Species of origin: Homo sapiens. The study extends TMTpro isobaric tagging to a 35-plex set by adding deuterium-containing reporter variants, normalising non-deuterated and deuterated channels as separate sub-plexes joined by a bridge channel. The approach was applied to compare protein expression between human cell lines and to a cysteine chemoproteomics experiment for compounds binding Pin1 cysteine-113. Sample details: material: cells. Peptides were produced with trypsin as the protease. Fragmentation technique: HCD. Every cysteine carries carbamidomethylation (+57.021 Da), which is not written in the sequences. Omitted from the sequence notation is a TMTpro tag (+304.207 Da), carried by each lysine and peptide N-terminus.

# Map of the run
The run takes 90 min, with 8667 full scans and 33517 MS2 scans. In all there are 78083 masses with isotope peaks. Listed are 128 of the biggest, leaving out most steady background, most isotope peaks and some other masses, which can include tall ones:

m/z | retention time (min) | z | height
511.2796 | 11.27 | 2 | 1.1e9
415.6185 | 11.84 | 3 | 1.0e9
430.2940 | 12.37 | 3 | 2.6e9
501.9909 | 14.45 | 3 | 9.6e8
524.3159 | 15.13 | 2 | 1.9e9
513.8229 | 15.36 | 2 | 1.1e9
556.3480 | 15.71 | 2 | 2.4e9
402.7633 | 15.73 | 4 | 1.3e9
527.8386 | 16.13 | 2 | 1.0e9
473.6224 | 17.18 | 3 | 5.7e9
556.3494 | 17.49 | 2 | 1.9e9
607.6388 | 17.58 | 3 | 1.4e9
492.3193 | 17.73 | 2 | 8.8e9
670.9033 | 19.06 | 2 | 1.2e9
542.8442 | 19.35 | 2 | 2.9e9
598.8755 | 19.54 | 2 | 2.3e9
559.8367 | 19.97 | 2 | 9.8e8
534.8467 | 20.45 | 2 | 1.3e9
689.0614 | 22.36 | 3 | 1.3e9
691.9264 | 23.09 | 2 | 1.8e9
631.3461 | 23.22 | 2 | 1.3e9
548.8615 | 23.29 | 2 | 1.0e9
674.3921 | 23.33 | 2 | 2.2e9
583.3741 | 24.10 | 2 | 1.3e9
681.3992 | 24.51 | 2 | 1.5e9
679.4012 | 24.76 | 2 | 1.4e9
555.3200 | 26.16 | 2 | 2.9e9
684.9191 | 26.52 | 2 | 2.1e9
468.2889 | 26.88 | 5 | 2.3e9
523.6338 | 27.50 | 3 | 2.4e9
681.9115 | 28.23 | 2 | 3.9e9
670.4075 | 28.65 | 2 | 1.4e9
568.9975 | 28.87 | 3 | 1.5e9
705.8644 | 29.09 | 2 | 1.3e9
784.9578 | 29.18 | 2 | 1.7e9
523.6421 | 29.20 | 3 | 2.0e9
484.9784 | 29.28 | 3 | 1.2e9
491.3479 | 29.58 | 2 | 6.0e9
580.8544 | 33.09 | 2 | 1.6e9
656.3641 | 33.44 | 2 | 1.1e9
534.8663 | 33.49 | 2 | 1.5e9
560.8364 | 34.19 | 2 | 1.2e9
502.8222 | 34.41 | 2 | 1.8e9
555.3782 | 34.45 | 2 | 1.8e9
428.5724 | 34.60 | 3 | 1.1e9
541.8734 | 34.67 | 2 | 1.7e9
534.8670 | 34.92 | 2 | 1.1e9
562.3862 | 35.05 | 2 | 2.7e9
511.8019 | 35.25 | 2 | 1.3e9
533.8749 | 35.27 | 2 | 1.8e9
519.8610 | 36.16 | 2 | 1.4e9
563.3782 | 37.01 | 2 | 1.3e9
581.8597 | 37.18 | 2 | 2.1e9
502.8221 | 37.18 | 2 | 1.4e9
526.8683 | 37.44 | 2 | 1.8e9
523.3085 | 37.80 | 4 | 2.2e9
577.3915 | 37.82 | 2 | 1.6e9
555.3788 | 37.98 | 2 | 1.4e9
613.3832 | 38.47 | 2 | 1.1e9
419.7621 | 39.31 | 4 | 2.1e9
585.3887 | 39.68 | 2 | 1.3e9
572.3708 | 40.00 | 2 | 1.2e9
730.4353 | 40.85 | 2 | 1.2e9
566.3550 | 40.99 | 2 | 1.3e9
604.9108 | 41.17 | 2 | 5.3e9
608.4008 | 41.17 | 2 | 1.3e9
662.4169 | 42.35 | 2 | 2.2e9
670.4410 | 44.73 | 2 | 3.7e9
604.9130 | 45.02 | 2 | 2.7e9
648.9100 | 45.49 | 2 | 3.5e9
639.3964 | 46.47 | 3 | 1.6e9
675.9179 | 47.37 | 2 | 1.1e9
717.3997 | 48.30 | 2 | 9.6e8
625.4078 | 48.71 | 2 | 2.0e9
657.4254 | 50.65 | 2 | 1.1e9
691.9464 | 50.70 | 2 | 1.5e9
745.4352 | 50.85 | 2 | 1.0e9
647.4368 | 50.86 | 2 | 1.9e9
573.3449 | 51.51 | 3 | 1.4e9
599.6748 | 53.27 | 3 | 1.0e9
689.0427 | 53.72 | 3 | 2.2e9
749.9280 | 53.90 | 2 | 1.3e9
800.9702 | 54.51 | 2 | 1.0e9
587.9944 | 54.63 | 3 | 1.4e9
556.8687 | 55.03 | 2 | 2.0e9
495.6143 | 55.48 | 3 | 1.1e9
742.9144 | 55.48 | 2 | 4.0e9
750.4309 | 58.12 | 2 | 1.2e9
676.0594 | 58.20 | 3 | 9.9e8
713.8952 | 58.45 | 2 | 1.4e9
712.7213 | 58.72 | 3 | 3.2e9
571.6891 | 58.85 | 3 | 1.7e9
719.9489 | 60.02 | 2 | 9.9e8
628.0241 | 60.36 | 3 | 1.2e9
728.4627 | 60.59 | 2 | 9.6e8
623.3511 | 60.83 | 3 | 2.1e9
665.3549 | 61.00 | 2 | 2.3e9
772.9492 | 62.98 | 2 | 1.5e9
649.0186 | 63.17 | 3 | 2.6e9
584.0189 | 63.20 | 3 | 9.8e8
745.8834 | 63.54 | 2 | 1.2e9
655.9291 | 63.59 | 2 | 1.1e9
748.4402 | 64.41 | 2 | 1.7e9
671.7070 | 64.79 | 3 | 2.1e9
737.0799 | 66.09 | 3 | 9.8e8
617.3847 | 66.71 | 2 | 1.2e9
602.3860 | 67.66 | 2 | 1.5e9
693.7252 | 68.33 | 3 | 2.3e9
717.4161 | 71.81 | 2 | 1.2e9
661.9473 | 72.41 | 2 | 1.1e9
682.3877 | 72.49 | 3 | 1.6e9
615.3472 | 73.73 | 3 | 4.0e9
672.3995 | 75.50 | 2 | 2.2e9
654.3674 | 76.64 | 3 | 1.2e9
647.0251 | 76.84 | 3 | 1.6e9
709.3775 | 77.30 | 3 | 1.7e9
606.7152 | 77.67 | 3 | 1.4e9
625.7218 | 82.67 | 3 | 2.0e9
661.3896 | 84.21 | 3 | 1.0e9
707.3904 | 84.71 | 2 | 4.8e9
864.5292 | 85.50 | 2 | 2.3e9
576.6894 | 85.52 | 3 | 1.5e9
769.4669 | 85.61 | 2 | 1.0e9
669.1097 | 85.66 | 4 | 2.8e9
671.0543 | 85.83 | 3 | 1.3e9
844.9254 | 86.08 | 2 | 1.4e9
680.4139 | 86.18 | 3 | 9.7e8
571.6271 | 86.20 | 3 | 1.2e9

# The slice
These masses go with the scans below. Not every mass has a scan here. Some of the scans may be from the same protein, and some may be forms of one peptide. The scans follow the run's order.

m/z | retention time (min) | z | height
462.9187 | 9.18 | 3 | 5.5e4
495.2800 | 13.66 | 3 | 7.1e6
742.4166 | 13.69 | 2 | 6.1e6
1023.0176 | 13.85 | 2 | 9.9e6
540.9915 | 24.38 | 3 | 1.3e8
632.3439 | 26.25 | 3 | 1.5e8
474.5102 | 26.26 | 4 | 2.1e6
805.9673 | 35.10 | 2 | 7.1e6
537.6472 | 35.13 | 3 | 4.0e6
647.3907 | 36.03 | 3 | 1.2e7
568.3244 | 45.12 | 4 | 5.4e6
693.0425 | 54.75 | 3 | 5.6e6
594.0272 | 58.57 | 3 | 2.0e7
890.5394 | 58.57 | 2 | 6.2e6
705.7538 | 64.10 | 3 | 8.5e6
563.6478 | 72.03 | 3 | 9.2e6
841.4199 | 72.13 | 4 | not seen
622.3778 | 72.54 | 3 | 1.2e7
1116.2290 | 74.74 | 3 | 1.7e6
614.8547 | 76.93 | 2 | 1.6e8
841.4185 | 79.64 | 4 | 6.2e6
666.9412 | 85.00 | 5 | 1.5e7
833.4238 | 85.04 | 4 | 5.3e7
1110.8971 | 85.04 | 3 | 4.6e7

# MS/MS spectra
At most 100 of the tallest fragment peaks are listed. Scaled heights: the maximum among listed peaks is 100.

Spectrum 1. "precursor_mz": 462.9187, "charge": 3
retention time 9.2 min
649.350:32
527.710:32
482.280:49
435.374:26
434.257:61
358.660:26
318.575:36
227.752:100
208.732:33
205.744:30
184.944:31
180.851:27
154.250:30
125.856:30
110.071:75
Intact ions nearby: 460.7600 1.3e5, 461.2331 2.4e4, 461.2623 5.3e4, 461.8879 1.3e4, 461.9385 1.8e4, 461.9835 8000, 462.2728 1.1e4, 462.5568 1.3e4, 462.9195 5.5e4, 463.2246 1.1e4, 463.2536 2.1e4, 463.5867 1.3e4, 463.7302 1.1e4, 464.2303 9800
Interpretation: no reliable match

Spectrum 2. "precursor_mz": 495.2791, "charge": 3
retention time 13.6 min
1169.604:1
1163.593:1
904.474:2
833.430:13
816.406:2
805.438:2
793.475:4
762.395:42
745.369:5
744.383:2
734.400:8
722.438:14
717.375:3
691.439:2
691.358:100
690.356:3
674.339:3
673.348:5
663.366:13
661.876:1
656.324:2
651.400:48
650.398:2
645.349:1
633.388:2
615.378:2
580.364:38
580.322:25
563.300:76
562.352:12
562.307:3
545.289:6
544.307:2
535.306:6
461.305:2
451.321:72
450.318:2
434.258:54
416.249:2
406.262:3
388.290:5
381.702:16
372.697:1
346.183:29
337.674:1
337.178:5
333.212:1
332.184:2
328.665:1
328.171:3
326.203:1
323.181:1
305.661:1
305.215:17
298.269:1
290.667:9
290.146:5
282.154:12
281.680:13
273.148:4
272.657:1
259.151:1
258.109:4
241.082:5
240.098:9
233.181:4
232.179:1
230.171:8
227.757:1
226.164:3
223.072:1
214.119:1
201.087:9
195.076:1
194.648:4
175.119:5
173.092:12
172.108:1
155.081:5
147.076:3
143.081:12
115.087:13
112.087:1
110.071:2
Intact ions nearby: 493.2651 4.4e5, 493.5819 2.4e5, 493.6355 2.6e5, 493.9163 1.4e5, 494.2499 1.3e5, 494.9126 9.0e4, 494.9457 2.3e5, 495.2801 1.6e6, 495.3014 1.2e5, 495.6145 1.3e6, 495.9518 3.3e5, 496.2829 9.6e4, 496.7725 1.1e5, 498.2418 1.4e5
Interpretation: EEQAAAEK
Certainty: confident
Could also be: n/a
Fragment assignments:
| m/z | ion |
|---|---|
| 115.087 | int AA-28 |
| 143.081 | int AA |
| 173.092 | int AE-28 |
| 201.087 | int AE |
| 214.119 | int AAA |
| 226.164 | y1^2+ |
| 240.098 | int EQ-18 |
| 258.109 | int EQ |
| 281.680 | y2-18^2+ |
| 305.215 | cleaved tag |
| 326.203 | y3^2+ |
| 406.262 | a1 |
| 434.258 | b1 |
| 451.321 | y1 |
| 535.306 | a2 |
| 545.289 | b2-18 |
| 562.352 | y2-18 |
| 563.300 | b2 |
| 580.364 | y2 |
| 633.388 | y3-18 |
| 651.400 | y3 |
| 663.366 | a3 |
| 673.348 | b3-18 |
| 674.339 | b3-17 |
| 691.358 | b3 |
| 722.438 | y4 |
| 734.400 | a4 |
| 744.383 | b4-18 |
| 745.369 | b4-17 |
| 762.395 | b4 |
| 793.475 | y5 |
| 805.438 | a5 |
| 816.406 | b5-17 |
| 833.430 | b5 |
| 904.474 | b6 |

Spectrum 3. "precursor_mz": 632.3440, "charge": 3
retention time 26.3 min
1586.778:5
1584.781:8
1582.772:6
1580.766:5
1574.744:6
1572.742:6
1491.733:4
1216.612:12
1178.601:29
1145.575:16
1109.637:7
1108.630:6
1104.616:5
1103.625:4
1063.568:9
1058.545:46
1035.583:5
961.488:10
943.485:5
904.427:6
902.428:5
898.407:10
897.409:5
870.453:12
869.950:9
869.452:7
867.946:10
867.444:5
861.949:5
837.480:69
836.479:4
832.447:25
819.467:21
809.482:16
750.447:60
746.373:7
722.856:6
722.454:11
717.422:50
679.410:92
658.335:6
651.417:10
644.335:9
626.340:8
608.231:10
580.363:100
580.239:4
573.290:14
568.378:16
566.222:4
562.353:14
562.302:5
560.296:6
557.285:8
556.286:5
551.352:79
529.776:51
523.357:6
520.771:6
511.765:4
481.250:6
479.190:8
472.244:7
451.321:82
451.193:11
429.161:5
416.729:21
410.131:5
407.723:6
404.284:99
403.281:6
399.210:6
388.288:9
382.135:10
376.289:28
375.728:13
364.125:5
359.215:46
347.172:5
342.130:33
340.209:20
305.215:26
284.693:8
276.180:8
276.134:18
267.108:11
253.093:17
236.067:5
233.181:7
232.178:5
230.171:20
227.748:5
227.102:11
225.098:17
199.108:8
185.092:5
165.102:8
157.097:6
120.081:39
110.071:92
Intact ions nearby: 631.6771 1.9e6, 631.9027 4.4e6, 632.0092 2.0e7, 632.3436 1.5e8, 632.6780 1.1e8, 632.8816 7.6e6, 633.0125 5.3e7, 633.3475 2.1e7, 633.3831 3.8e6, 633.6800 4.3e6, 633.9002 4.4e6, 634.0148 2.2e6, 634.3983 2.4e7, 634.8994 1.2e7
Interpretation: VFQASPEDHEK
Certainty: confident
Could also be: n/a
Fragment assignments:
| m/z | ion |
|---|---|
| 110.071 | Imm-H |
| 120.081 | Imm-F |
| 157.097 | int SP-28 |
| 185.092 | int SP |
| 199.108 | int PE-28 |
| 225.098 | int DH-28 |
| 227.102 | int PE |
| 253.093 | int DH |
| 267.108 | int HE |
| 276.134 | int FQ |
| 305.215 | cleaved tag |
| 342.130 | int PED |
| 347.172 | int FQA |
| 359.215 | y3^2+ |
| 364.125 | int EDH-18 |
| 376.289 | a1 |
| 382.135 | int EDH |
| 404.284 | b1 |
| 407.723 | y4-18^2+ |
| 416.729 | y4^2+ |
| 429.161 | int SPED |
| 451.321 | y1 |
| 472.244 | y5-18^2+ |
| 479.190 | int PEDH |
| 481.250 | y5^2+ |
| 520.771 | y6-18^2+ |
| 523.357 | a2 |
| 529.776 | y6^2+ |
| 551.352 | b2 |
| 562.353 | y2-18 |
| 573.290 | y7^2+ |
| 580.363 | y2 |
| 608.231 | int PEDHE |
| 626.340 | prec-18^3+ |
| 651.417 | a3 |
| 658.335 | b9^2+ |
| 679.410 | b3 |
| 717.422 | y3 |
| 722.454 | a4 |
| 722.856 | b10^2+ |
| 746.373 | y10^2+ |
| 750.447 | b4 |
| 809.482 | a5 |
| 819.467 | b5-18 |
| 832.447 | y4 |
| 837.480 | b5 |
| 943.485 | y5-18 |
| 961.488 | y5 |
| 1035.583 | a7 |
| 1058.545 | y6 |
| 1063.568 | b7 |
| 1145.575 | y7 |
| 1178.601 | b8 |
| 1216.612 | y8 |
| 1491.733 | y10 |

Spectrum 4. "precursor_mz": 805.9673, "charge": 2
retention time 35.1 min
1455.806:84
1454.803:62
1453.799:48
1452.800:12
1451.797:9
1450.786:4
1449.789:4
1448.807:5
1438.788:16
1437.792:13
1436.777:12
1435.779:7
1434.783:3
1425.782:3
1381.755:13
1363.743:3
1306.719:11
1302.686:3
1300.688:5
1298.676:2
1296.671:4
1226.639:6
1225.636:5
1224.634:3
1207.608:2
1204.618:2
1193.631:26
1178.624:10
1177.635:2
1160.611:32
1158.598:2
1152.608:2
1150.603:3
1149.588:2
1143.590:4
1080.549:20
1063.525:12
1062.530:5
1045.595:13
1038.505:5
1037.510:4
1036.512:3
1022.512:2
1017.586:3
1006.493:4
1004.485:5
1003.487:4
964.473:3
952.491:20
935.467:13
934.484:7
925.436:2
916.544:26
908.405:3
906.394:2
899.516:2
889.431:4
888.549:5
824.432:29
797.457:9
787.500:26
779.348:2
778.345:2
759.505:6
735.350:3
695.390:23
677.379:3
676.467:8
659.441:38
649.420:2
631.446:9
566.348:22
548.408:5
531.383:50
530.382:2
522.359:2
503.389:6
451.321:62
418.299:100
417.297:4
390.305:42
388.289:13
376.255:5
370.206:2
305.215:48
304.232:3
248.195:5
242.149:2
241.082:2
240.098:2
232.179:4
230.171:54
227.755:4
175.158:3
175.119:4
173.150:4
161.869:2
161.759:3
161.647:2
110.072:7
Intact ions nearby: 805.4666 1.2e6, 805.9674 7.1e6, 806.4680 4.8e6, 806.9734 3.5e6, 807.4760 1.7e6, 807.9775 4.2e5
Interpretation: LLQQEEDK
Certainty: confident
Could also be: n/a
Fragment assignments:
| m/z | ion |
|---|---|
| 242.149 | int LQ |
| 305.215 | cleaved tag |
| 370.206 | int LQQ |
| 390.305 | a1 |
| 418.299 | b1 |
| 451.321 | y1 |
| 503.389 | a2 |
| 531.383 | b2 |
| 566.348 | y2 |
| 631.446 | a3 |
| 659.441 | b3 |
| 677.379 | y3-18 |
| 695.390 | y3 |
| 759.505 | a4 |
| 787.500 | b4 |
| 797.457 | prec-17^2+ |
| 824.432 | y4 |
| 888.549 | a5 |
| 899.516 | b5-17 |
| 916.544 | b5 |
| 934.484 | y5-18 |
| 935.467 | y5-17 |
| 952.491 | y5 |
| 1017.586 | a6 |
| 1045.595 | b6 |
| 1062.530 | y6-18 |
| 1063.525 | y6-17 |
| 1080.549 | y6 |
| 1143.590 | b7-17 |
| 1160.611 | b7 |
| 1193.631 | y7 |

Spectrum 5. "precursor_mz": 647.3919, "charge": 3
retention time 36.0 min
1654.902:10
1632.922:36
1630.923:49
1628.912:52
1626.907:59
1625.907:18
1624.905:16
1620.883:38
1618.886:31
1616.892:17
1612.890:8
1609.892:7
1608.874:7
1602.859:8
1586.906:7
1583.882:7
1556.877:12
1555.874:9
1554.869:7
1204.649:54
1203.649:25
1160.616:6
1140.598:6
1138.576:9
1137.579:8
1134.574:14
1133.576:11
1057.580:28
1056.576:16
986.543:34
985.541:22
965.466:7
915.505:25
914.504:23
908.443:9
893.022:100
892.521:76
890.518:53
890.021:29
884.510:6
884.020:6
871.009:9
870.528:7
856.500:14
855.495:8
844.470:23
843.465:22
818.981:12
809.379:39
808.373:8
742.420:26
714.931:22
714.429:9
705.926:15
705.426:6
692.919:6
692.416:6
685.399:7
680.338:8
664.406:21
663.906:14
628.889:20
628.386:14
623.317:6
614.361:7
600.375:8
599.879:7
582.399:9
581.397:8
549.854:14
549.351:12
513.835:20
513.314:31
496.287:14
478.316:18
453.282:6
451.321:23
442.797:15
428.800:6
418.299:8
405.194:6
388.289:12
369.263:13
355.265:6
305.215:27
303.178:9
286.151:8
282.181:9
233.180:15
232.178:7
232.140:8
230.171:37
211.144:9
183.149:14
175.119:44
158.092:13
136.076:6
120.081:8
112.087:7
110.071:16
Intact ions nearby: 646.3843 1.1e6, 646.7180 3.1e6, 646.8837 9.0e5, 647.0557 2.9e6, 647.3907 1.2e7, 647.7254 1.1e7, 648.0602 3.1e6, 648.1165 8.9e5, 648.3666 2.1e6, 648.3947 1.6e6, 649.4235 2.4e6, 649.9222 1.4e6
Interpretation: KFAAATGATPIAGR
Certainty: confident
Could also be: n/a
Fragment assignments:
| m/z | ion |
|---|---|
| 112.087 | Imm-R-17 |
| 120.081 | Imm-F |
| 158.092 | y1-17 |
| 175.119 | y1 |
| 232.140 | y2 |
| 282.181 | int PIA |
| 286.151 | y3-17 |
| 303.178 | y3 |
| 305.215 | cleaved tag |
| 369.263 | b1^2+ |
| 442.797 | b2^2+ |
| 478.316 | b3^2+ |
| 496.287 | y5-17 |
| 513.314 | y5 |
| 513.835 | b4^2+ |
| 549.351 | b5^2+ |
| 549.854 | b5^2+ M+1 |
| 599.879 | b6^2+ |
| 600.375 | b6^2+ M+1 |
| 614.361 | y6 |
| 628.386 | b7^2+ |
| 628.889 | b7^2+ M+1 |
| 663.906 | b8^2+ |
| 664.406 | b8^2+ M+1 |
| 685.399 | y7 |
| 705.426 | b9-18^2+ |
| 714.429 | b9^2+ |
| 742.420 | y8 |
| 843.465 | y9 |
| 844.470 | y9 M+1 |
| 914.504 | y10 |
| 915.505 | y10 M+1 |
| 985.541 | y11 |
| 1056.576 | y12 |
| 1203.649 | y13 |

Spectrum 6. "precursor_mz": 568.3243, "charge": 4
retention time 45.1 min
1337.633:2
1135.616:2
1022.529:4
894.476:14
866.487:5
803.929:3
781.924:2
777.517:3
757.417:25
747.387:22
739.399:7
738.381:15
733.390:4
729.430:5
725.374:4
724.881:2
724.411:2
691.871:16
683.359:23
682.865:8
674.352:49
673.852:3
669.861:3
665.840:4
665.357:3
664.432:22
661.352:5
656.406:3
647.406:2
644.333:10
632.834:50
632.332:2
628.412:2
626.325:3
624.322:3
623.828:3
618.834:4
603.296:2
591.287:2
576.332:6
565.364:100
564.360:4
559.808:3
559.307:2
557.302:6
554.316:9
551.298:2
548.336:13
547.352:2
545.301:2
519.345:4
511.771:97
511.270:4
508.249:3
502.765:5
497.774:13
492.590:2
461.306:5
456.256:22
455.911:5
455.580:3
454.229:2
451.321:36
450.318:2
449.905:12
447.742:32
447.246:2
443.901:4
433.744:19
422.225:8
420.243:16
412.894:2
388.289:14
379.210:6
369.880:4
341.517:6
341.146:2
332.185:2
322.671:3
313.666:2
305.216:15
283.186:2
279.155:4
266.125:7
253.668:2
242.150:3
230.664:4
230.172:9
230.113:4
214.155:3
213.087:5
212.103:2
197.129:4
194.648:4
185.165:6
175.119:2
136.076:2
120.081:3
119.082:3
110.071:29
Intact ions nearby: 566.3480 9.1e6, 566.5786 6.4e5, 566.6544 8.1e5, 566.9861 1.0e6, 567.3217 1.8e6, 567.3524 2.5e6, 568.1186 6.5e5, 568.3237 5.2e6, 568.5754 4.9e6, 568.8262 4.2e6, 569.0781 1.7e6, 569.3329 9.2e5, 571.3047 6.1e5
Interpretation: DHSLHQIETQLVNK
Certainty: confident
Could also be: n/a
Fragment assignments:
| m/z | ion |
|---|---|
| 110.071 | Imm-H |
| 212.103 | int TQ-18 |
| 214.155 | int QI-28 |
| 230.113 | int TQ |
| 242.150 | int QI |
| 266.125 | int HQ |
| 279.155 | b2^2+ |
| 283.186 | y2^2+ |
| 305.216 | cleaved tag |
| 313.666 | b3-18^2+ |
| 322.671 | b3^2+ |
| 341.517 | b6^3+ |
| 379.210 | b4^2+ |
| 420.243 | b1 |
| 422.225 | b8^3+ |
| 447.742 | b5^2+ |
| 451.321 | y1 |
| 455.911 | b9^3+ |
| 502.765 | b6-18^2+ |
| 508.249 | int HQIE |
| 511.771 | b6^2+ |
| 547.352 | y2-18 |
| 548.336 | y2-17 |
| 557.302 | b2 |
| 559.307 | b7-18^2+ |
| 559.808 | b7-18^2+ M+1 |
| 565.364 | y2 |
| 623.828 | b8-18^2+ |
| 624.322 | b8-17^2+ |
| 626.325 | b3-18 |
| 632.834 | b8^2+ |
| 644.333 | b3 |
| 647.406 | y3-17 |
| 664.432 | y3 |
| 674.352 | b9-18^2+ |
| 683.359 | b9^2+ |
| 738.381 | b10-18^2+ |
| 747.387 | b10^2+ |
| 757.417 | b4 |
| 777.517 | y4 |
| 803.929 | b11^2+ |
| 866.487 | a5 |
| 894.476 | b5 |
| 1022.529 | b6 |
| 1135.616 | b7 |

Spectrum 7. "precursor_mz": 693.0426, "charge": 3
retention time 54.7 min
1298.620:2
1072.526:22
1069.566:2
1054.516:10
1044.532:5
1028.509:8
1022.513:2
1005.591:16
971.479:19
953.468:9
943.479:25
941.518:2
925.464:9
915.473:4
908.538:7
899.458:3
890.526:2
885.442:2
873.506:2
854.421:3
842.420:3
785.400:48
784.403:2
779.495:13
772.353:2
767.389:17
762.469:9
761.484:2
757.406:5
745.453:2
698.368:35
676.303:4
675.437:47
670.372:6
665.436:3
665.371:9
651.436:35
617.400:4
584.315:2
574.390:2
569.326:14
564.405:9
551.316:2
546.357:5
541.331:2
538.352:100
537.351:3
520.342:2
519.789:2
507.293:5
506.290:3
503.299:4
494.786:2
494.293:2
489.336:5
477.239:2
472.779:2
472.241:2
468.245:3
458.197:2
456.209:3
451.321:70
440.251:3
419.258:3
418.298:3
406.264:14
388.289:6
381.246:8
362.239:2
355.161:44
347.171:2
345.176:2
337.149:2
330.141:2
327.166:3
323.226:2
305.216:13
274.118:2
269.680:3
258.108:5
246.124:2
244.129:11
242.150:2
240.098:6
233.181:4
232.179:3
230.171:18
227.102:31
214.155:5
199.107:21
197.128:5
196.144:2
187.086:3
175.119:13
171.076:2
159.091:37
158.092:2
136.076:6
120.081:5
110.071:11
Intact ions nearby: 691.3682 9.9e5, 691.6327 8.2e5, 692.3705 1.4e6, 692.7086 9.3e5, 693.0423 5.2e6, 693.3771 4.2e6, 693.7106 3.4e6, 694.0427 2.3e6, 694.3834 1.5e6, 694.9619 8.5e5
Interpretation: TYESWTPEQISK
Certainty: confident
Could also be: n/a
Fragment assignments:
| m/z | ion |
|---|---|
| 136.076 | Imm-Y |
| 159.091 | Imm-W |
| 199.107 | int TP |
| 214.155 | int QI-28 |
| 227.102 | int PE |
| 240.098 | int EQ-18 |
| 242.150 | int QI |
| 246.124 | int SW-28 |
| 258.108 | int EQ |
| 269.680 | y2^2+ |
| 274.118 | int SW |
| 305.216 | cleaved tag |
| 337.149 | int PEQ-18 |
| 355.161 | int PEQ |
| 381.246 | y4-18^2+ |
| 406.264 | b1 |
| 451.321 | y1 |
| 456.209 | int TPEQ |
| 468.245 | int PEQI |
| 494.293 | y6-18^2+ |
| 494.786 | y6-17^2+ |
| 503.299 | y6^2+ |
| 520.342 | y2-18 |
| 538.352 | y2 |
| 541.331 | a2 |
| 551.316 | b2-18 |
| 569.326 | b2 |
| 651.436 | y3 |
| 670.372 | a3 |
| 698.368 | b3 |
| 757.406 | a4 |
| 761.484 | y4-18 |
| 762.469 | y4-17 |
| 767.389 | b4-18 |
| 779.495 | y4 |
| 785.400 | b4 |
| 890.526 | y5-18 |
| 908.538 | y5 |
| 943.479 | a5 |
| 953.468 | b5-18 |
| 971.479 | b5 |
| 1005.591 | y6 |
| 1044.532 | a6 |
| 1054.516 | b6-18 |
| 1072.526 | b6 |
| 1298.620 | b8 |

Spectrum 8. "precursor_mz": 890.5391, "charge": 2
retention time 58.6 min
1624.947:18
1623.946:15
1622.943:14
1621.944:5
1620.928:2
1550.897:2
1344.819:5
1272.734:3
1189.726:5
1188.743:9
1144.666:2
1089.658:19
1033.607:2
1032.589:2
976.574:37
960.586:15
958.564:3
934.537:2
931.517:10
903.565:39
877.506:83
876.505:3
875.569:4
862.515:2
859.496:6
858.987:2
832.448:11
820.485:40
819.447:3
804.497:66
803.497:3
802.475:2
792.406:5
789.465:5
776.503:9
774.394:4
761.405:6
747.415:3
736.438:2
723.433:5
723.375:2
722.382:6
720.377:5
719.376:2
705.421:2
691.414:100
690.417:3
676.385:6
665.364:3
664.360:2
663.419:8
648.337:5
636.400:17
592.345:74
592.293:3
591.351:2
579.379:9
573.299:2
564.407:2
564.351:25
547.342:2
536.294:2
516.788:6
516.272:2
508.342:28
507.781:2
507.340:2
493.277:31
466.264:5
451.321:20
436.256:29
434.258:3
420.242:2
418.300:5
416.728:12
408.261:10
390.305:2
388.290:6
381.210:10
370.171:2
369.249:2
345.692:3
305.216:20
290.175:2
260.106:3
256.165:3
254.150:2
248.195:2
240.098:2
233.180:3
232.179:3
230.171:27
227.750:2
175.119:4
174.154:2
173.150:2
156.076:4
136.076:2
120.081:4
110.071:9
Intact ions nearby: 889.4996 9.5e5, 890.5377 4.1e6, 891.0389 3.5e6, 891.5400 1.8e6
Interpretation: MGVVIVGPSGAGK
Certainty: confident
Could also be: n/a
Fragment assignments:
| m/z | ion |
|---|---|
| 254.150 | int VGP |
| 256.165 | int GVV |
| 305.216 | cleaved tag |
| 369.249 | int GVVI |
| 370.171 | int PSGAG |
| 408.261 | a1 |
| 436.256 | b1 |
| 451.321 | y1 |
| 493.277 | b2 |
| 508.342 | y2 |
| 564.351 | a3 |
| 579.379 | y3 |
| 592.345 | b3 |
| 636.400 | y4 |
| 663.419 | a4 |
| 691.414 | b4 |
| 705.421 | y5-18 |
| 723.433 | y5 |
| 776.503 | a5 |
| 802.475 | y6-18 |
| 804.497 | b5 |
| 820.485 | y6 |
| 859.496 | y7-18 |
| 875.569 | a6 |
| 877.506 | y7 |
| 903.565 | b6 |
| 958.564 | y8-18 |
| 960.586 | b7 |
| 976.574 | y8 |
| 1089.658 | y9 |
| 1144.666 | b9 |
| 1272.734 | b11 |
| 1344.819 | y12 |

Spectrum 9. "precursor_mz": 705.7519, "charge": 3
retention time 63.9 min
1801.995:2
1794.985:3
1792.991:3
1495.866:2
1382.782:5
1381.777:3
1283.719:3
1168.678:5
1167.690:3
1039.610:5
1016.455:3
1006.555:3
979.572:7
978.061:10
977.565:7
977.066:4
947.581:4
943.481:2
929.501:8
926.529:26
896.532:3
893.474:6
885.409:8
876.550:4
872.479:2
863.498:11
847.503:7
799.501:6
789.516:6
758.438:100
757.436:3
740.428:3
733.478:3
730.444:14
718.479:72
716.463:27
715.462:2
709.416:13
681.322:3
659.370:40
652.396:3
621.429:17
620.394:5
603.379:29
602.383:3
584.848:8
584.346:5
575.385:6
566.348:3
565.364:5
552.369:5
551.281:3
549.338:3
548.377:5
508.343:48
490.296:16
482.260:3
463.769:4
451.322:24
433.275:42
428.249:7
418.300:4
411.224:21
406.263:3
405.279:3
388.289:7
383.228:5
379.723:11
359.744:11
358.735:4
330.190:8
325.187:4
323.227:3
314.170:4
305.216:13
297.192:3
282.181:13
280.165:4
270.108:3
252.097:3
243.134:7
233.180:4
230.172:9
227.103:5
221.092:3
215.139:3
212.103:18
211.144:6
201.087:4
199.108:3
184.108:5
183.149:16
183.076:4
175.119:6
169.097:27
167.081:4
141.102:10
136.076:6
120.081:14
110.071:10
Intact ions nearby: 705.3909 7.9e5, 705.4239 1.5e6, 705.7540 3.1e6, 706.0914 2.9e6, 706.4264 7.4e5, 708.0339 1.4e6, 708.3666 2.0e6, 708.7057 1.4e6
Interpretation: QPEVPALEASAPLGK
Certainty: confident
Could also be: n/a
Fragment assignments:
| m/z | ion |
|---|---|
| 141.102 | int PA-28 |
| 169.097 | int PA |
| 183.076 | int EA-18 |
| 183.149 | int PL-28 |
| 199.108 | int PE-28 |
| 201.087 | int EA |
| 211.144 | int PL |
| 215.139 | int LE-28 |
| 227.103 | int PE |
| 243.134 | int LE |
| 282.181 | int PAL |
| 305.216 | cleaved tag |
| 314.170 | int ALE |
| 359.744 | y4^2+ |
| 405.279 | a1 |
| 411.224 | int PALE |
| 433.275 | b1 |
| 451.322 | y1 |
| 482.260 | int PALEA |
| 508.343 | y2 |
| 621.429 | y3 |
| 659.370 | b3 |
| 718.479 | y4 |
| 730.444 | a4 |
| 740.428 | b4-18 |
| 758.438 | b4 |
| 789.516 | y5 |
| 876.550 | y6 |
| 926.529 | b6 |
| 947.581 | y7 |
| 1039.610 | b7 |

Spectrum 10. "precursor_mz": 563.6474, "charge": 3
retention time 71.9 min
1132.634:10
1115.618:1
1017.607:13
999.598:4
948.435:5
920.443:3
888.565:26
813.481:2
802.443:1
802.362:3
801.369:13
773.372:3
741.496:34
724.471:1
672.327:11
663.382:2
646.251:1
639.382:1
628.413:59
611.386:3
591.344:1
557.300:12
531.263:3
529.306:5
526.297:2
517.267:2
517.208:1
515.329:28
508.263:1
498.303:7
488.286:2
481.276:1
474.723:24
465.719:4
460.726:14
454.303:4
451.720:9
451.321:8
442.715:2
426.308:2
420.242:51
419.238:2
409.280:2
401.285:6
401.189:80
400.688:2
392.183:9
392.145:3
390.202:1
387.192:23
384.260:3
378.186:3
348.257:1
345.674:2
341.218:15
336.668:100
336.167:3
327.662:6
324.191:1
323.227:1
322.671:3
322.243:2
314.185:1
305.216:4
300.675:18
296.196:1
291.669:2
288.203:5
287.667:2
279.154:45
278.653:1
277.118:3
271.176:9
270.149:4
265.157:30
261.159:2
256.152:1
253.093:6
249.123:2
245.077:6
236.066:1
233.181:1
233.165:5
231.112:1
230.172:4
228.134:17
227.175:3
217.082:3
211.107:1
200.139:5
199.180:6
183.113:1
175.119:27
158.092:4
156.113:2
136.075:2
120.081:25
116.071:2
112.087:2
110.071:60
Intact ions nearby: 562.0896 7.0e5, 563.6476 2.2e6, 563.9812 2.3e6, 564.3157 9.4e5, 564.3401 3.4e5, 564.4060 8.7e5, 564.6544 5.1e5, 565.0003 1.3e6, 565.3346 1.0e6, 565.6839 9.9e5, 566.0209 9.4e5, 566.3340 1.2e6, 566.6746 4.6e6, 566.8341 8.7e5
Interpretation: DHDEFIINLIR
Certainty: confident
Could also be: n/a
Fragment assignments:
| m/z | ion |
|---|---|
| 110.071 | Imm-H |
| 112.087 | Imm-R-17 |
| 120.081 | Imm-F |
| 158.092 | y1-17 |
| 175.119 | y1 |
| 199.180 | int II-28 |
| 200.139 | int IN-28 |
| 217.082 | int DE-28 |
| 227.175 | int II |
| 228.134 | int IN |
| 233.165 | int FI-28 |
| 245.077 | int DE |
| 249.123 | int EF-28 |
| 253.093 | int HD |
| 261.159 | int FI |
| 270.149 | b2-18^2+ |
| 271.176 | y2-17 |
| 277.118 | int EF |
| 279.154 | b2^2+ |
| 288.203 | y2 |
| 305.216 | cleaved tag |
| 327.662 | b3-18^2+ |
| 336.668 | b3^2+ |
| 341.218 | int IIN |
| 384.260 | y3-17 |
| 390.202 | int EFI |
| 392.145 | int DEF |
| 392.183 | b4-18^2+ |
| 401.189 | b4^2+ |
| 401.285 | y3 |
| 420.242 | b1 |
| 454.303 | int IINL |
| 465.719 | b5-18^2+ |
| 474.723 | b5^2+ |
| 488.286 | int FIIN |
| 498.303 | y4-17 |
| 515.329 | y4 |
| 529.306 | a2 |
| 531.263 | b6^2+ |
| 557.300 | b2 |
| 611.386 | y5-17 |
| 628.413 | y5 |
| 672.327 | b3 |
| 724.471 | y6-17 |
| 741.496 | y6 |
| 773.372 | a4 |
| 801.369 | b4 |
| 888.565 | y7 |
| 920.443 | a5 |
| 948.435 | b5 |
| 999.598 | y8-18 |
| 1017.607 | y8 |
| 1115.618 | y9-17 |
| 1132.634 | y9 |

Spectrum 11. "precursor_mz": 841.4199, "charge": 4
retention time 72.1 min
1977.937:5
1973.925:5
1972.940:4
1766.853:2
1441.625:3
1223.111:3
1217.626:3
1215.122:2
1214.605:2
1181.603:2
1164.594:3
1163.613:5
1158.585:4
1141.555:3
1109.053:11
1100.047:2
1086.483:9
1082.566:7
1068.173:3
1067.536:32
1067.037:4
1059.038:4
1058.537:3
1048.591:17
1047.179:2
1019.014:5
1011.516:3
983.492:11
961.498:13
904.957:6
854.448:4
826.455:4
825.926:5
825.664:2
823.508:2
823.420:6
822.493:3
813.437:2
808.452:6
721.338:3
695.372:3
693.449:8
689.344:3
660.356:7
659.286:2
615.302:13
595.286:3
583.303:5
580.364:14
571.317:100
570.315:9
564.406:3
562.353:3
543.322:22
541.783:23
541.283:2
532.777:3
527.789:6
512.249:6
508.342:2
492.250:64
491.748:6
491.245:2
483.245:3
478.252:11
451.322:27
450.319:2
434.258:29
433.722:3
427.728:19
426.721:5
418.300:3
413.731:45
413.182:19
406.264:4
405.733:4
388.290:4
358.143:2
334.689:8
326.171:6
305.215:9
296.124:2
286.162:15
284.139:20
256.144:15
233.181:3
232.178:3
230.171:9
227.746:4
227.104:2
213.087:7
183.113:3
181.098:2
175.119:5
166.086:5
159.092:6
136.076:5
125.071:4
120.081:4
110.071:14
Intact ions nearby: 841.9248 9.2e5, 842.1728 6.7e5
Interpretation: unidentified

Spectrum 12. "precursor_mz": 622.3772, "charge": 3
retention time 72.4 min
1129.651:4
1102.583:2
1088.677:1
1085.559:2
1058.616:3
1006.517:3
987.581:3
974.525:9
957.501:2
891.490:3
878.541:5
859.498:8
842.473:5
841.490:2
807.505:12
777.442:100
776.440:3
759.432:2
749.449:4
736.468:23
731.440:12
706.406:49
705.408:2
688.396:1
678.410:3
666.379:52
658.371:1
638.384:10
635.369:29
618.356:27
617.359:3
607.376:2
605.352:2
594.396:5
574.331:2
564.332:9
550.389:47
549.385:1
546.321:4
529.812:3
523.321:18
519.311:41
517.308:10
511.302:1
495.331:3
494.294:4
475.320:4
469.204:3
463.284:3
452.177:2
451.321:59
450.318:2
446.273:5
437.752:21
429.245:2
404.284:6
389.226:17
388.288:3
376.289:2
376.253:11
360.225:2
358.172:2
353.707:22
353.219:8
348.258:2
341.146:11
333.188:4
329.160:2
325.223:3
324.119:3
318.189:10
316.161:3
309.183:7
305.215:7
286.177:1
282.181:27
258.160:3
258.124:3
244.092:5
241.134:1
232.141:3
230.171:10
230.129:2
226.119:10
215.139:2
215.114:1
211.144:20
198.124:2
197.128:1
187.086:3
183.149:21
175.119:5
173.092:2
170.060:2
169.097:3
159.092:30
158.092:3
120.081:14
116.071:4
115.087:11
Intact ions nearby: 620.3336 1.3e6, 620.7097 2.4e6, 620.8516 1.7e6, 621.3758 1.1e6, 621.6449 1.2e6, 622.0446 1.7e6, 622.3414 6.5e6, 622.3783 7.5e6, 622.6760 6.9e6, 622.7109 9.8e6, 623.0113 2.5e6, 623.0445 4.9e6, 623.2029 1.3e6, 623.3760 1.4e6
Interpretation: ASTAAAPLAAWVK
Certainty: confident
Could also be: n/a
Fragment assignments:
| m/z | ion |
|---|---|
| 159.092 | Imm-W |
| 169.097 | int AP |
| 173.092 | int TA |
| 183.149 | int PL-28 |
| 211.144 | int PL |
| 230.129 | int AW-28 |
| 258.124 | int AW |
| 282.181 | int APL |
| 305.215 | cleaved tag |
| 329.160 | int AAW |
| 348.258 | a1 |
| 353.219 | int AAPL |
| 360.225 | y3-17^2+ |
| 376.253 | b1 |
| 451.321 | y1 |
| 463.284 | b2 |
| 546.321 | b3-18 |
| 550.389 | y2 |
| 564.332 | b3 |
| 607.376 | a4 |
| 617.359 | b4-18 |
| 635.369 | b4 |
| 678.410 | a5 |
| 688.396 | b5-18 |
| 706.406 | b5 |
| 736.468 | y3 |
| 749.449 | a6 |
| 759.432 | b6-18 |
| 777.442 | b6 |
| 807.505 | y4 |
| 878.541 | y5 |
| 987.581 | b8 |
| 1058.616 | b9 |
| 1088.677 | y7 |
| 1129.651 | b10 |

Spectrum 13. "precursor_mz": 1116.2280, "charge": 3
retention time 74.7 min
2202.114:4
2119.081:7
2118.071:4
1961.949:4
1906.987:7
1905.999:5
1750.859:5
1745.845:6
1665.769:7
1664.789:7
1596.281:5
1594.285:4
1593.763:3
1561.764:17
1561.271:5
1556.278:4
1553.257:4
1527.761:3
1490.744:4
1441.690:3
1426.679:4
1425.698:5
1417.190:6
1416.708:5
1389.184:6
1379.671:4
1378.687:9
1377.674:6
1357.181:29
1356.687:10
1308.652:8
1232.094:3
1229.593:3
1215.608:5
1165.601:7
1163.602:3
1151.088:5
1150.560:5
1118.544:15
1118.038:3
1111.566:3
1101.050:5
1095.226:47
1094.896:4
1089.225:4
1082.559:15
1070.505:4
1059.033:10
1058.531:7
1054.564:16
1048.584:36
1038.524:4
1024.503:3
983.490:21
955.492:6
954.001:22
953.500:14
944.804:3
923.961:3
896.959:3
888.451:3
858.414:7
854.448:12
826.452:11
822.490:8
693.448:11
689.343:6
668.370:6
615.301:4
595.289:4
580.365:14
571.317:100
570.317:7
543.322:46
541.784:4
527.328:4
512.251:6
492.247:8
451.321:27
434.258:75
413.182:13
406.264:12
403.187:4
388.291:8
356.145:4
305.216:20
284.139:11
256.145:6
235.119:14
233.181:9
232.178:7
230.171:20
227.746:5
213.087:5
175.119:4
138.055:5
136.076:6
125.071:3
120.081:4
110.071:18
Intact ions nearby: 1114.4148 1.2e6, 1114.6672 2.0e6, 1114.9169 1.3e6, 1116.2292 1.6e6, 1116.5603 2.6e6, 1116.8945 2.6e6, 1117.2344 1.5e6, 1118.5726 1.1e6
Interpretation: EHPWEVM(+15.99)PDLYFYRDPEEIEK
Certainty: confident
Could also be: n/a
Fragment assignments:
| m/z | ion |
|---|---|
| 110.071 | Imm-H |
| 120.081 | Imm-F |
| 136.076 | Imm-Y |
| 213.087 | int PD |
| 235.119 | int HP |
| 256.145 | int PW-28 |
| 284.139 | int PW |
| 305.216 | cleaved tag |
| 356.145 | int PEE |
| 406.264 | a1 |
| 413.182 | int PWE |
| 434.258 | b1 |
| 451.321 | y1 |
| 492.247 | b5^2+ |
| 512.251 | int PWEV |
| 541.784 | b6^2+ |
| 543.322 | a2 |
| 571.317 | b2 |
| 580.365 | y2 |
| 615.301 | b7^2+ |
| 668.370 | b3 |
| 693.448 | y3 |
| 822.490 | y4 |
| 826.452 | a4 |
| 854.448 | b4 |
| 888.451 | y11-17^2+ |
| 896.959 | y11^2+ |
| 953.500 | y12^2+ |
| 954.001 | y12^2+ M+1 |
| 955.492 | a5 |
| 983.490 | b5 |
| 1048.584 | y6 |
| 1054.564 | a6 |
| 1082.559 | b6 |
| 1094.896 | prec-64^3+ |
| 1163.602 | y7 |
| 1165.601 | b7-64 |
| 1229.593 | b7 |
| 1377.674 | b9-64 |
| 1378.687 | b9-64 M+1 |
| 1379.671 | y19-18^2+ |
| 1905.999 | y12 |
| 1906.987 | y12 M+1 |
| 2118.071 | y14 |
| 2119.081 | y14 M+1 |

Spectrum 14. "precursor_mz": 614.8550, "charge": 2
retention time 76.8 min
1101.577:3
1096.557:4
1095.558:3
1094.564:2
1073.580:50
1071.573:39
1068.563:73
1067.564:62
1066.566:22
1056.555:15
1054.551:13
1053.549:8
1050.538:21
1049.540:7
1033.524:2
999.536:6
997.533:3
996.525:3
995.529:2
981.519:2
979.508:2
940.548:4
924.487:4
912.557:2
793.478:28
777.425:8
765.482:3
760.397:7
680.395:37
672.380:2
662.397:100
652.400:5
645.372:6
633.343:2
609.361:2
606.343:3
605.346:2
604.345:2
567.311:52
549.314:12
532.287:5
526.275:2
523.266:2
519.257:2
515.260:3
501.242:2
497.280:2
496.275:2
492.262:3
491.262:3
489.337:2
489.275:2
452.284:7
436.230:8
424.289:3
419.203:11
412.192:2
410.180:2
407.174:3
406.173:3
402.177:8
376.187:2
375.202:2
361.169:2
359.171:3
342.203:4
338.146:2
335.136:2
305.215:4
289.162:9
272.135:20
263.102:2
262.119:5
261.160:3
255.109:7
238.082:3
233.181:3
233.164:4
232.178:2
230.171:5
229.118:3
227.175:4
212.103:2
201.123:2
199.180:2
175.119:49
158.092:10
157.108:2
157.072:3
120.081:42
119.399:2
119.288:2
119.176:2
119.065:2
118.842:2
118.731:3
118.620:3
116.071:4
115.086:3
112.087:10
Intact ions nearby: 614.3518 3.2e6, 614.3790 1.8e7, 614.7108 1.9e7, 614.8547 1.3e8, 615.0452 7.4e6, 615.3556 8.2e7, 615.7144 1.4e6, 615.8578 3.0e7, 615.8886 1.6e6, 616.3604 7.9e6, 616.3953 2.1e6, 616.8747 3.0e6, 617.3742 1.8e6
Interpretation: FDILFNR
Certainty: confident
Could also be: n/a
Fragment assignments:
| m/z | ion |
|---|---|
| 112.087 | Imm-R-17 |
| 120.081 | Imm-F |
| 157.108 | y1-18 |
| 158.092 | y1-17 |
| 175.119 | y1 |
| 199.180 | int IL-28 |
| 201.123 | int DI-28 |
| 227.175 | int IL |
| 229.118 | int DI |
| 233.164 | int LF-28 |
| 261.160 | int LF |
| 262.119 | int FN |
| 272.135 | y2-17 |
| 289.162 | y2 |
| 305.215 | cleaved tag |
| 342.203 | int DIL |
| 375.202 | int LFN |
| 419.203 | y3-17 |
| 424.289 | a1 |
| 436.230 | y3 |
| 452.284 | b1 |
| 532.287 | y4-17 |
| 549.314 | y4 |
| 567.311 | b2 |
| 606.343 | prec-17^2+ |
| 645.372 | y5-17 |
| 652.400 | a3 |
| 662.397 | y5 |
| 680.395 | b3 |
| 760.397 | y6-17 |
| 765.482 | a4 |
| 777.425 | y6 |
| 793.478 | b4 |
| 912.557 | a5 |
| 940.548 | b5 |

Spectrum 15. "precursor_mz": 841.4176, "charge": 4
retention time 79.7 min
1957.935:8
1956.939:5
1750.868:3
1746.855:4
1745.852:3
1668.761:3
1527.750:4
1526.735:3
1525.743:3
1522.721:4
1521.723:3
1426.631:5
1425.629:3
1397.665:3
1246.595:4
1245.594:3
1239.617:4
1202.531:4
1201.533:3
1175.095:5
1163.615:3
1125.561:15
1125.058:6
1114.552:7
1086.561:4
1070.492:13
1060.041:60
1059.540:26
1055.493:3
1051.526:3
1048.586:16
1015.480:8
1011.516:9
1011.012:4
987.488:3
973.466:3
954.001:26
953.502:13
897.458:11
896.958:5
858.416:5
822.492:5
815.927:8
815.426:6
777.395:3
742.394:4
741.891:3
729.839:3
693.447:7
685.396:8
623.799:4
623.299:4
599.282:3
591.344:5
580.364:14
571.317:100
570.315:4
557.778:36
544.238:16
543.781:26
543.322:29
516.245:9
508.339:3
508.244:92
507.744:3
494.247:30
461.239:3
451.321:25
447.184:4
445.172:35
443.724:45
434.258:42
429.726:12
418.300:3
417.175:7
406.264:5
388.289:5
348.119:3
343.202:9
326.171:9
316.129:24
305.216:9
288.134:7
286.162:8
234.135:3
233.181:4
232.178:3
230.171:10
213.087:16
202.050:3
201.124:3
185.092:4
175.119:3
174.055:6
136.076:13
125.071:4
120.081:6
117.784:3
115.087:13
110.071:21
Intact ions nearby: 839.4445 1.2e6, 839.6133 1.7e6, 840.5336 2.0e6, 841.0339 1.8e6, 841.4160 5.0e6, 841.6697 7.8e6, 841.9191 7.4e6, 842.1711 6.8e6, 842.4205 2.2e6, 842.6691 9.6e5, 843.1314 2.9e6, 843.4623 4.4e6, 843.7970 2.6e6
Against scan 13, this peptide measures about 15.98 Da heavier. Shared peaks include that scan's y1, y2, y3, y4, y6, y7, y11^2+ and y12^2+. Moved by the same mass, divided by the ion's charge: scan 13's b7 to 1245.594, b7^2+ to 623.299.
Interpretation: EHPW(+31.99)EVMPDLYFYRDPEEIEK
Certainty: probable
Could also be: n/a
Fragment assignments:
| m/z | ion |
|---|---|
| 110.071 | Imm-H |
| 120.081 | Imm-F |
| 136.076 | Imm-Y |
| 185.092 | int PD-28 |
| 213.087 | int PD |
| 286.162 | b2^2+ |
| 288.134 | int PW(+31.99)-28 |
| 305.216 | cleaved tag |
| 316.129 | int PW(+31.99) |
| 326.171 | int PDL |
| 348.119 | int W(+31.99)E |
| 406.264 | a1 |
| 434.258 | b1 |
| 443.724 | b4^2+ |
| 445.172 | int PW(+31.99)E |
| 451.321 | y1 |
| 508.244 | b5^2+ |
| 543.322 | a2 |
| 544.238 | int PW(+31.99)EV |
| 557.778 | b6^2+ |
| 571.317 | b2 |
| 580.364 | y2 |
| 623.299 | b7^2+ |
| 623.799 | b7^2+ M+1 |
| 693.447 | y3 |
| 741.891 | y9^2+ |
| 742.394 | y9^2+ M+1 |
| 815.426 | y10^2+ |
| 815.927 | y10^2+ M+1 |
| 822.492 | y4 |
| 896.958 | y11^2+ |
| 897.458 | y11^2+ M+1 |
| 953.502 | y12^2+ |
| 954.001 | y12^2+ M+1 |
| 987.488 | a5 |
| 1011.012 | y13^2+ |
| 1011.516 | y13^2+ M+1 |
| 1015.480 | b5 |
| 1048.586 | y6 |
| 1059.540 | y14^2+ |
| 1060.041 | y14^2+ M+1 |
| 1086.561 | a6 |
| 1114.552 | b6 |
| 1125.058 | y15^2+ |
| 1125.561 | y15^2+ M+1 |
| 1163.615 | y7 |
| 1245.594 | b7 |
| 1246.595 | b7 M+1 |

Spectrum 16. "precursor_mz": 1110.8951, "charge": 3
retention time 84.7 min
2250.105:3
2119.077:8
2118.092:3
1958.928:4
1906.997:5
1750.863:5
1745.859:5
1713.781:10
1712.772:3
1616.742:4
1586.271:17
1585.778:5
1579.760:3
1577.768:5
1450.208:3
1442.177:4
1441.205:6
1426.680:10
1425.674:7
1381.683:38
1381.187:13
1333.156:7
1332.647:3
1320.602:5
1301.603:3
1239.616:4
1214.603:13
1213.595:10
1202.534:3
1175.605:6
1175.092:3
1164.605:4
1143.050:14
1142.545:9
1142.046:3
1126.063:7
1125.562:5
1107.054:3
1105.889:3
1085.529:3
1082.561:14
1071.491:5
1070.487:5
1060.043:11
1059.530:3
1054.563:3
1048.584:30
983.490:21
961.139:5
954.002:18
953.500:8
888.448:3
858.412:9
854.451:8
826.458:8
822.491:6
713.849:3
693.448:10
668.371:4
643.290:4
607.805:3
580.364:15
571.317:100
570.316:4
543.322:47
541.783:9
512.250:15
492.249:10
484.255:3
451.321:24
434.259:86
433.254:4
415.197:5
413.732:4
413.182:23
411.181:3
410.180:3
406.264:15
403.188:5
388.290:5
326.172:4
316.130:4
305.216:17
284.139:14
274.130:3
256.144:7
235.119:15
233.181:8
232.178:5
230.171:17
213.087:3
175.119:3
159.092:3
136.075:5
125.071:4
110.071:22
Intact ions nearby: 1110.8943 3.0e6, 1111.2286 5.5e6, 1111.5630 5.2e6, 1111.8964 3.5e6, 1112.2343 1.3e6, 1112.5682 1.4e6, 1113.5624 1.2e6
Against scan 13, this peptide measures about 16.00 Da lighter. Shared peaks include that scan's b6^2+, y1, y2, y3, y4, y6, y12^2+ and y14. Shifted by that mass: scan 13's b7 to 1213.595.
Interpretation: EHPWEVMPDLYFYRDPEEIEK
Certainty: confident
Could also be: n/a
Fragment assignments:
| m/z | ion |
|---|---|
| 110.071 | Imm-H |
| 136.075 | Imm-Y |
| 159.092 | Imm-W |
| 213.087 | int PD |
| 235.119 | int HP |
| 256.144 | int PW-28 |
| 284.139 | int PW |
| 305.216 | cleaved tag |
| 316.130 | int WE |
| 326.172 | int PDL |
| 406.264 | a1 |
| 413.182 | int PWE |
| 415.197 | int WEV |
| 434.259 | b1 |
| 451.321 | y1 |
| 492.249 | b5^2+ |
| 512.250 | int PWEV |
| 541.783 | b6^2+ |
| 543.322 | a2 |
| 571.317 | b2 |
| 580.364 | y2 |
| 643.290 | int PWEVM |
| 668.371 | b3 |
| 693.448 | y3 |
| 822.491 | y4 |
| 826.458 | a4 |
| 854.451 | b4 |
| 888.448 | y11-17^2+ |
| 953.500 | y12^2+ |
| 954.002 | y12^2+ M+1 |
| 983.490 | b5 |
| 1048.584 | y6 |
| 1054.563 | a6 |
| 1059.530 | y14^2+ |
| 1082.561 | b6 |
| 1142.046 | b15^2+ |
| 1213.595 | b7 |
| 1214.603 | b7 M+1 |
| 1425.674 | b9 |
| 1426.680 | b9 M+1 |
| 2118.092 | y14 |
| 2119.077 | y14 M+1 |

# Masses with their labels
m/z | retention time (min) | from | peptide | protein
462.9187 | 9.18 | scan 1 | no label | -
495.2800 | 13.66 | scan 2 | EEQAAAEK | RPSA (or a close relative)
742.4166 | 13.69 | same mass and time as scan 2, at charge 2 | EEQAAAEK | RPSA (or a close relative)
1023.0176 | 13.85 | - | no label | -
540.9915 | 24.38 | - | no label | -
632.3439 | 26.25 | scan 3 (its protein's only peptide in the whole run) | VFQASPEDHEK | MRPL30 (rests on one peptide)
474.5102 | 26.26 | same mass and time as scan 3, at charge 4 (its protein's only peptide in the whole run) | VFQASPEDHEK | MRPL30 (rests on one peptide)
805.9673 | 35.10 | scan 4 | LLQQEEDK | DYNC2H1
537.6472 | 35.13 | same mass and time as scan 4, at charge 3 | LLQQEEDK | DYNC2H1
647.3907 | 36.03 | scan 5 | KFAAATGATPIAGR | RPSA (or a close relative)
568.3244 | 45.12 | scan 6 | DHSLHQIETQLVNK | DYNC2H1
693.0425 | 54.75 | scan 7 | TYESWTPEQISK | DYNC2H1
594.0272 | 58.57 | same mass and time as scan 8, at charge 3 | MGVVIVGPSGAGK | DYNC2H1
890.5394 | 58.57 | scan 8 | MGVVIVGPSGAGK | DYNC2H1
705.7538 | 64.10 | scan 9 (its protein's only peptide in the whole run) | QPEVPALEASAPLGK | KIAA1191 (rests on one peptide)
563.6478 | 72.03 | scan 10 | DHDEFIINLIR | DYNC2H1
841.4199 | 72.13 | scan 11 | no label | -
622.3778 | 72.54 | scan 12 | ASTAAAPLAAWVK | DYNC2H1
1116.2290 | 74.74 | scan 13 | EHPWEVM(+15.99)PDLYFYRDPEEIEK | RPSA (or a close relative)
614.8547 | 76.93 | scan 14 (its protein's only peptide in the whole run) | FDILFNR | CWF19L1 (rests on one peptide)
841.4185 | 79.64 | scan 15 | EHPW(+31.99)EVMPDLYFYRDPEEIEK | RPSA (or a close relative)
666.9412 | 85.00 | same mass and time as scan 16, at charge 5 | EHPWEVMPDLYFYRDPEEIEK | RPSA (or a close relative)
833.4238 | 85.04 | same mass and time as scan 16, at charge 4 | EHPWEVMPDLYFYRDPEEIEK | RPSA (or a close relative)
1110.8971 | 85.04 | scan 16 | EHPWEVMPDLYFYRDPEEIEK | RPSA (or a close relative)

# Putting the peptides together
- Scans 2, 5, 13, 15 and 16: 3 peptides of Small ribosomal subunit protein uS2 (RPSA, P08865). These scans cover residues 89-102 and 192-220 of its 295 residues. Each could also come from a close relative.
- Scans 4, 6, 7, 8, 10 and 12: 6 peptides of Cytoplasmic dynein 2 heavy chain 1 (DYNC2H1, Q8NCM8). These scans cover residues 1557-1570, 1973-1985, 2184-2194, 3082-3094, 3422-3429 and 3843-3854 of its 4307 residues.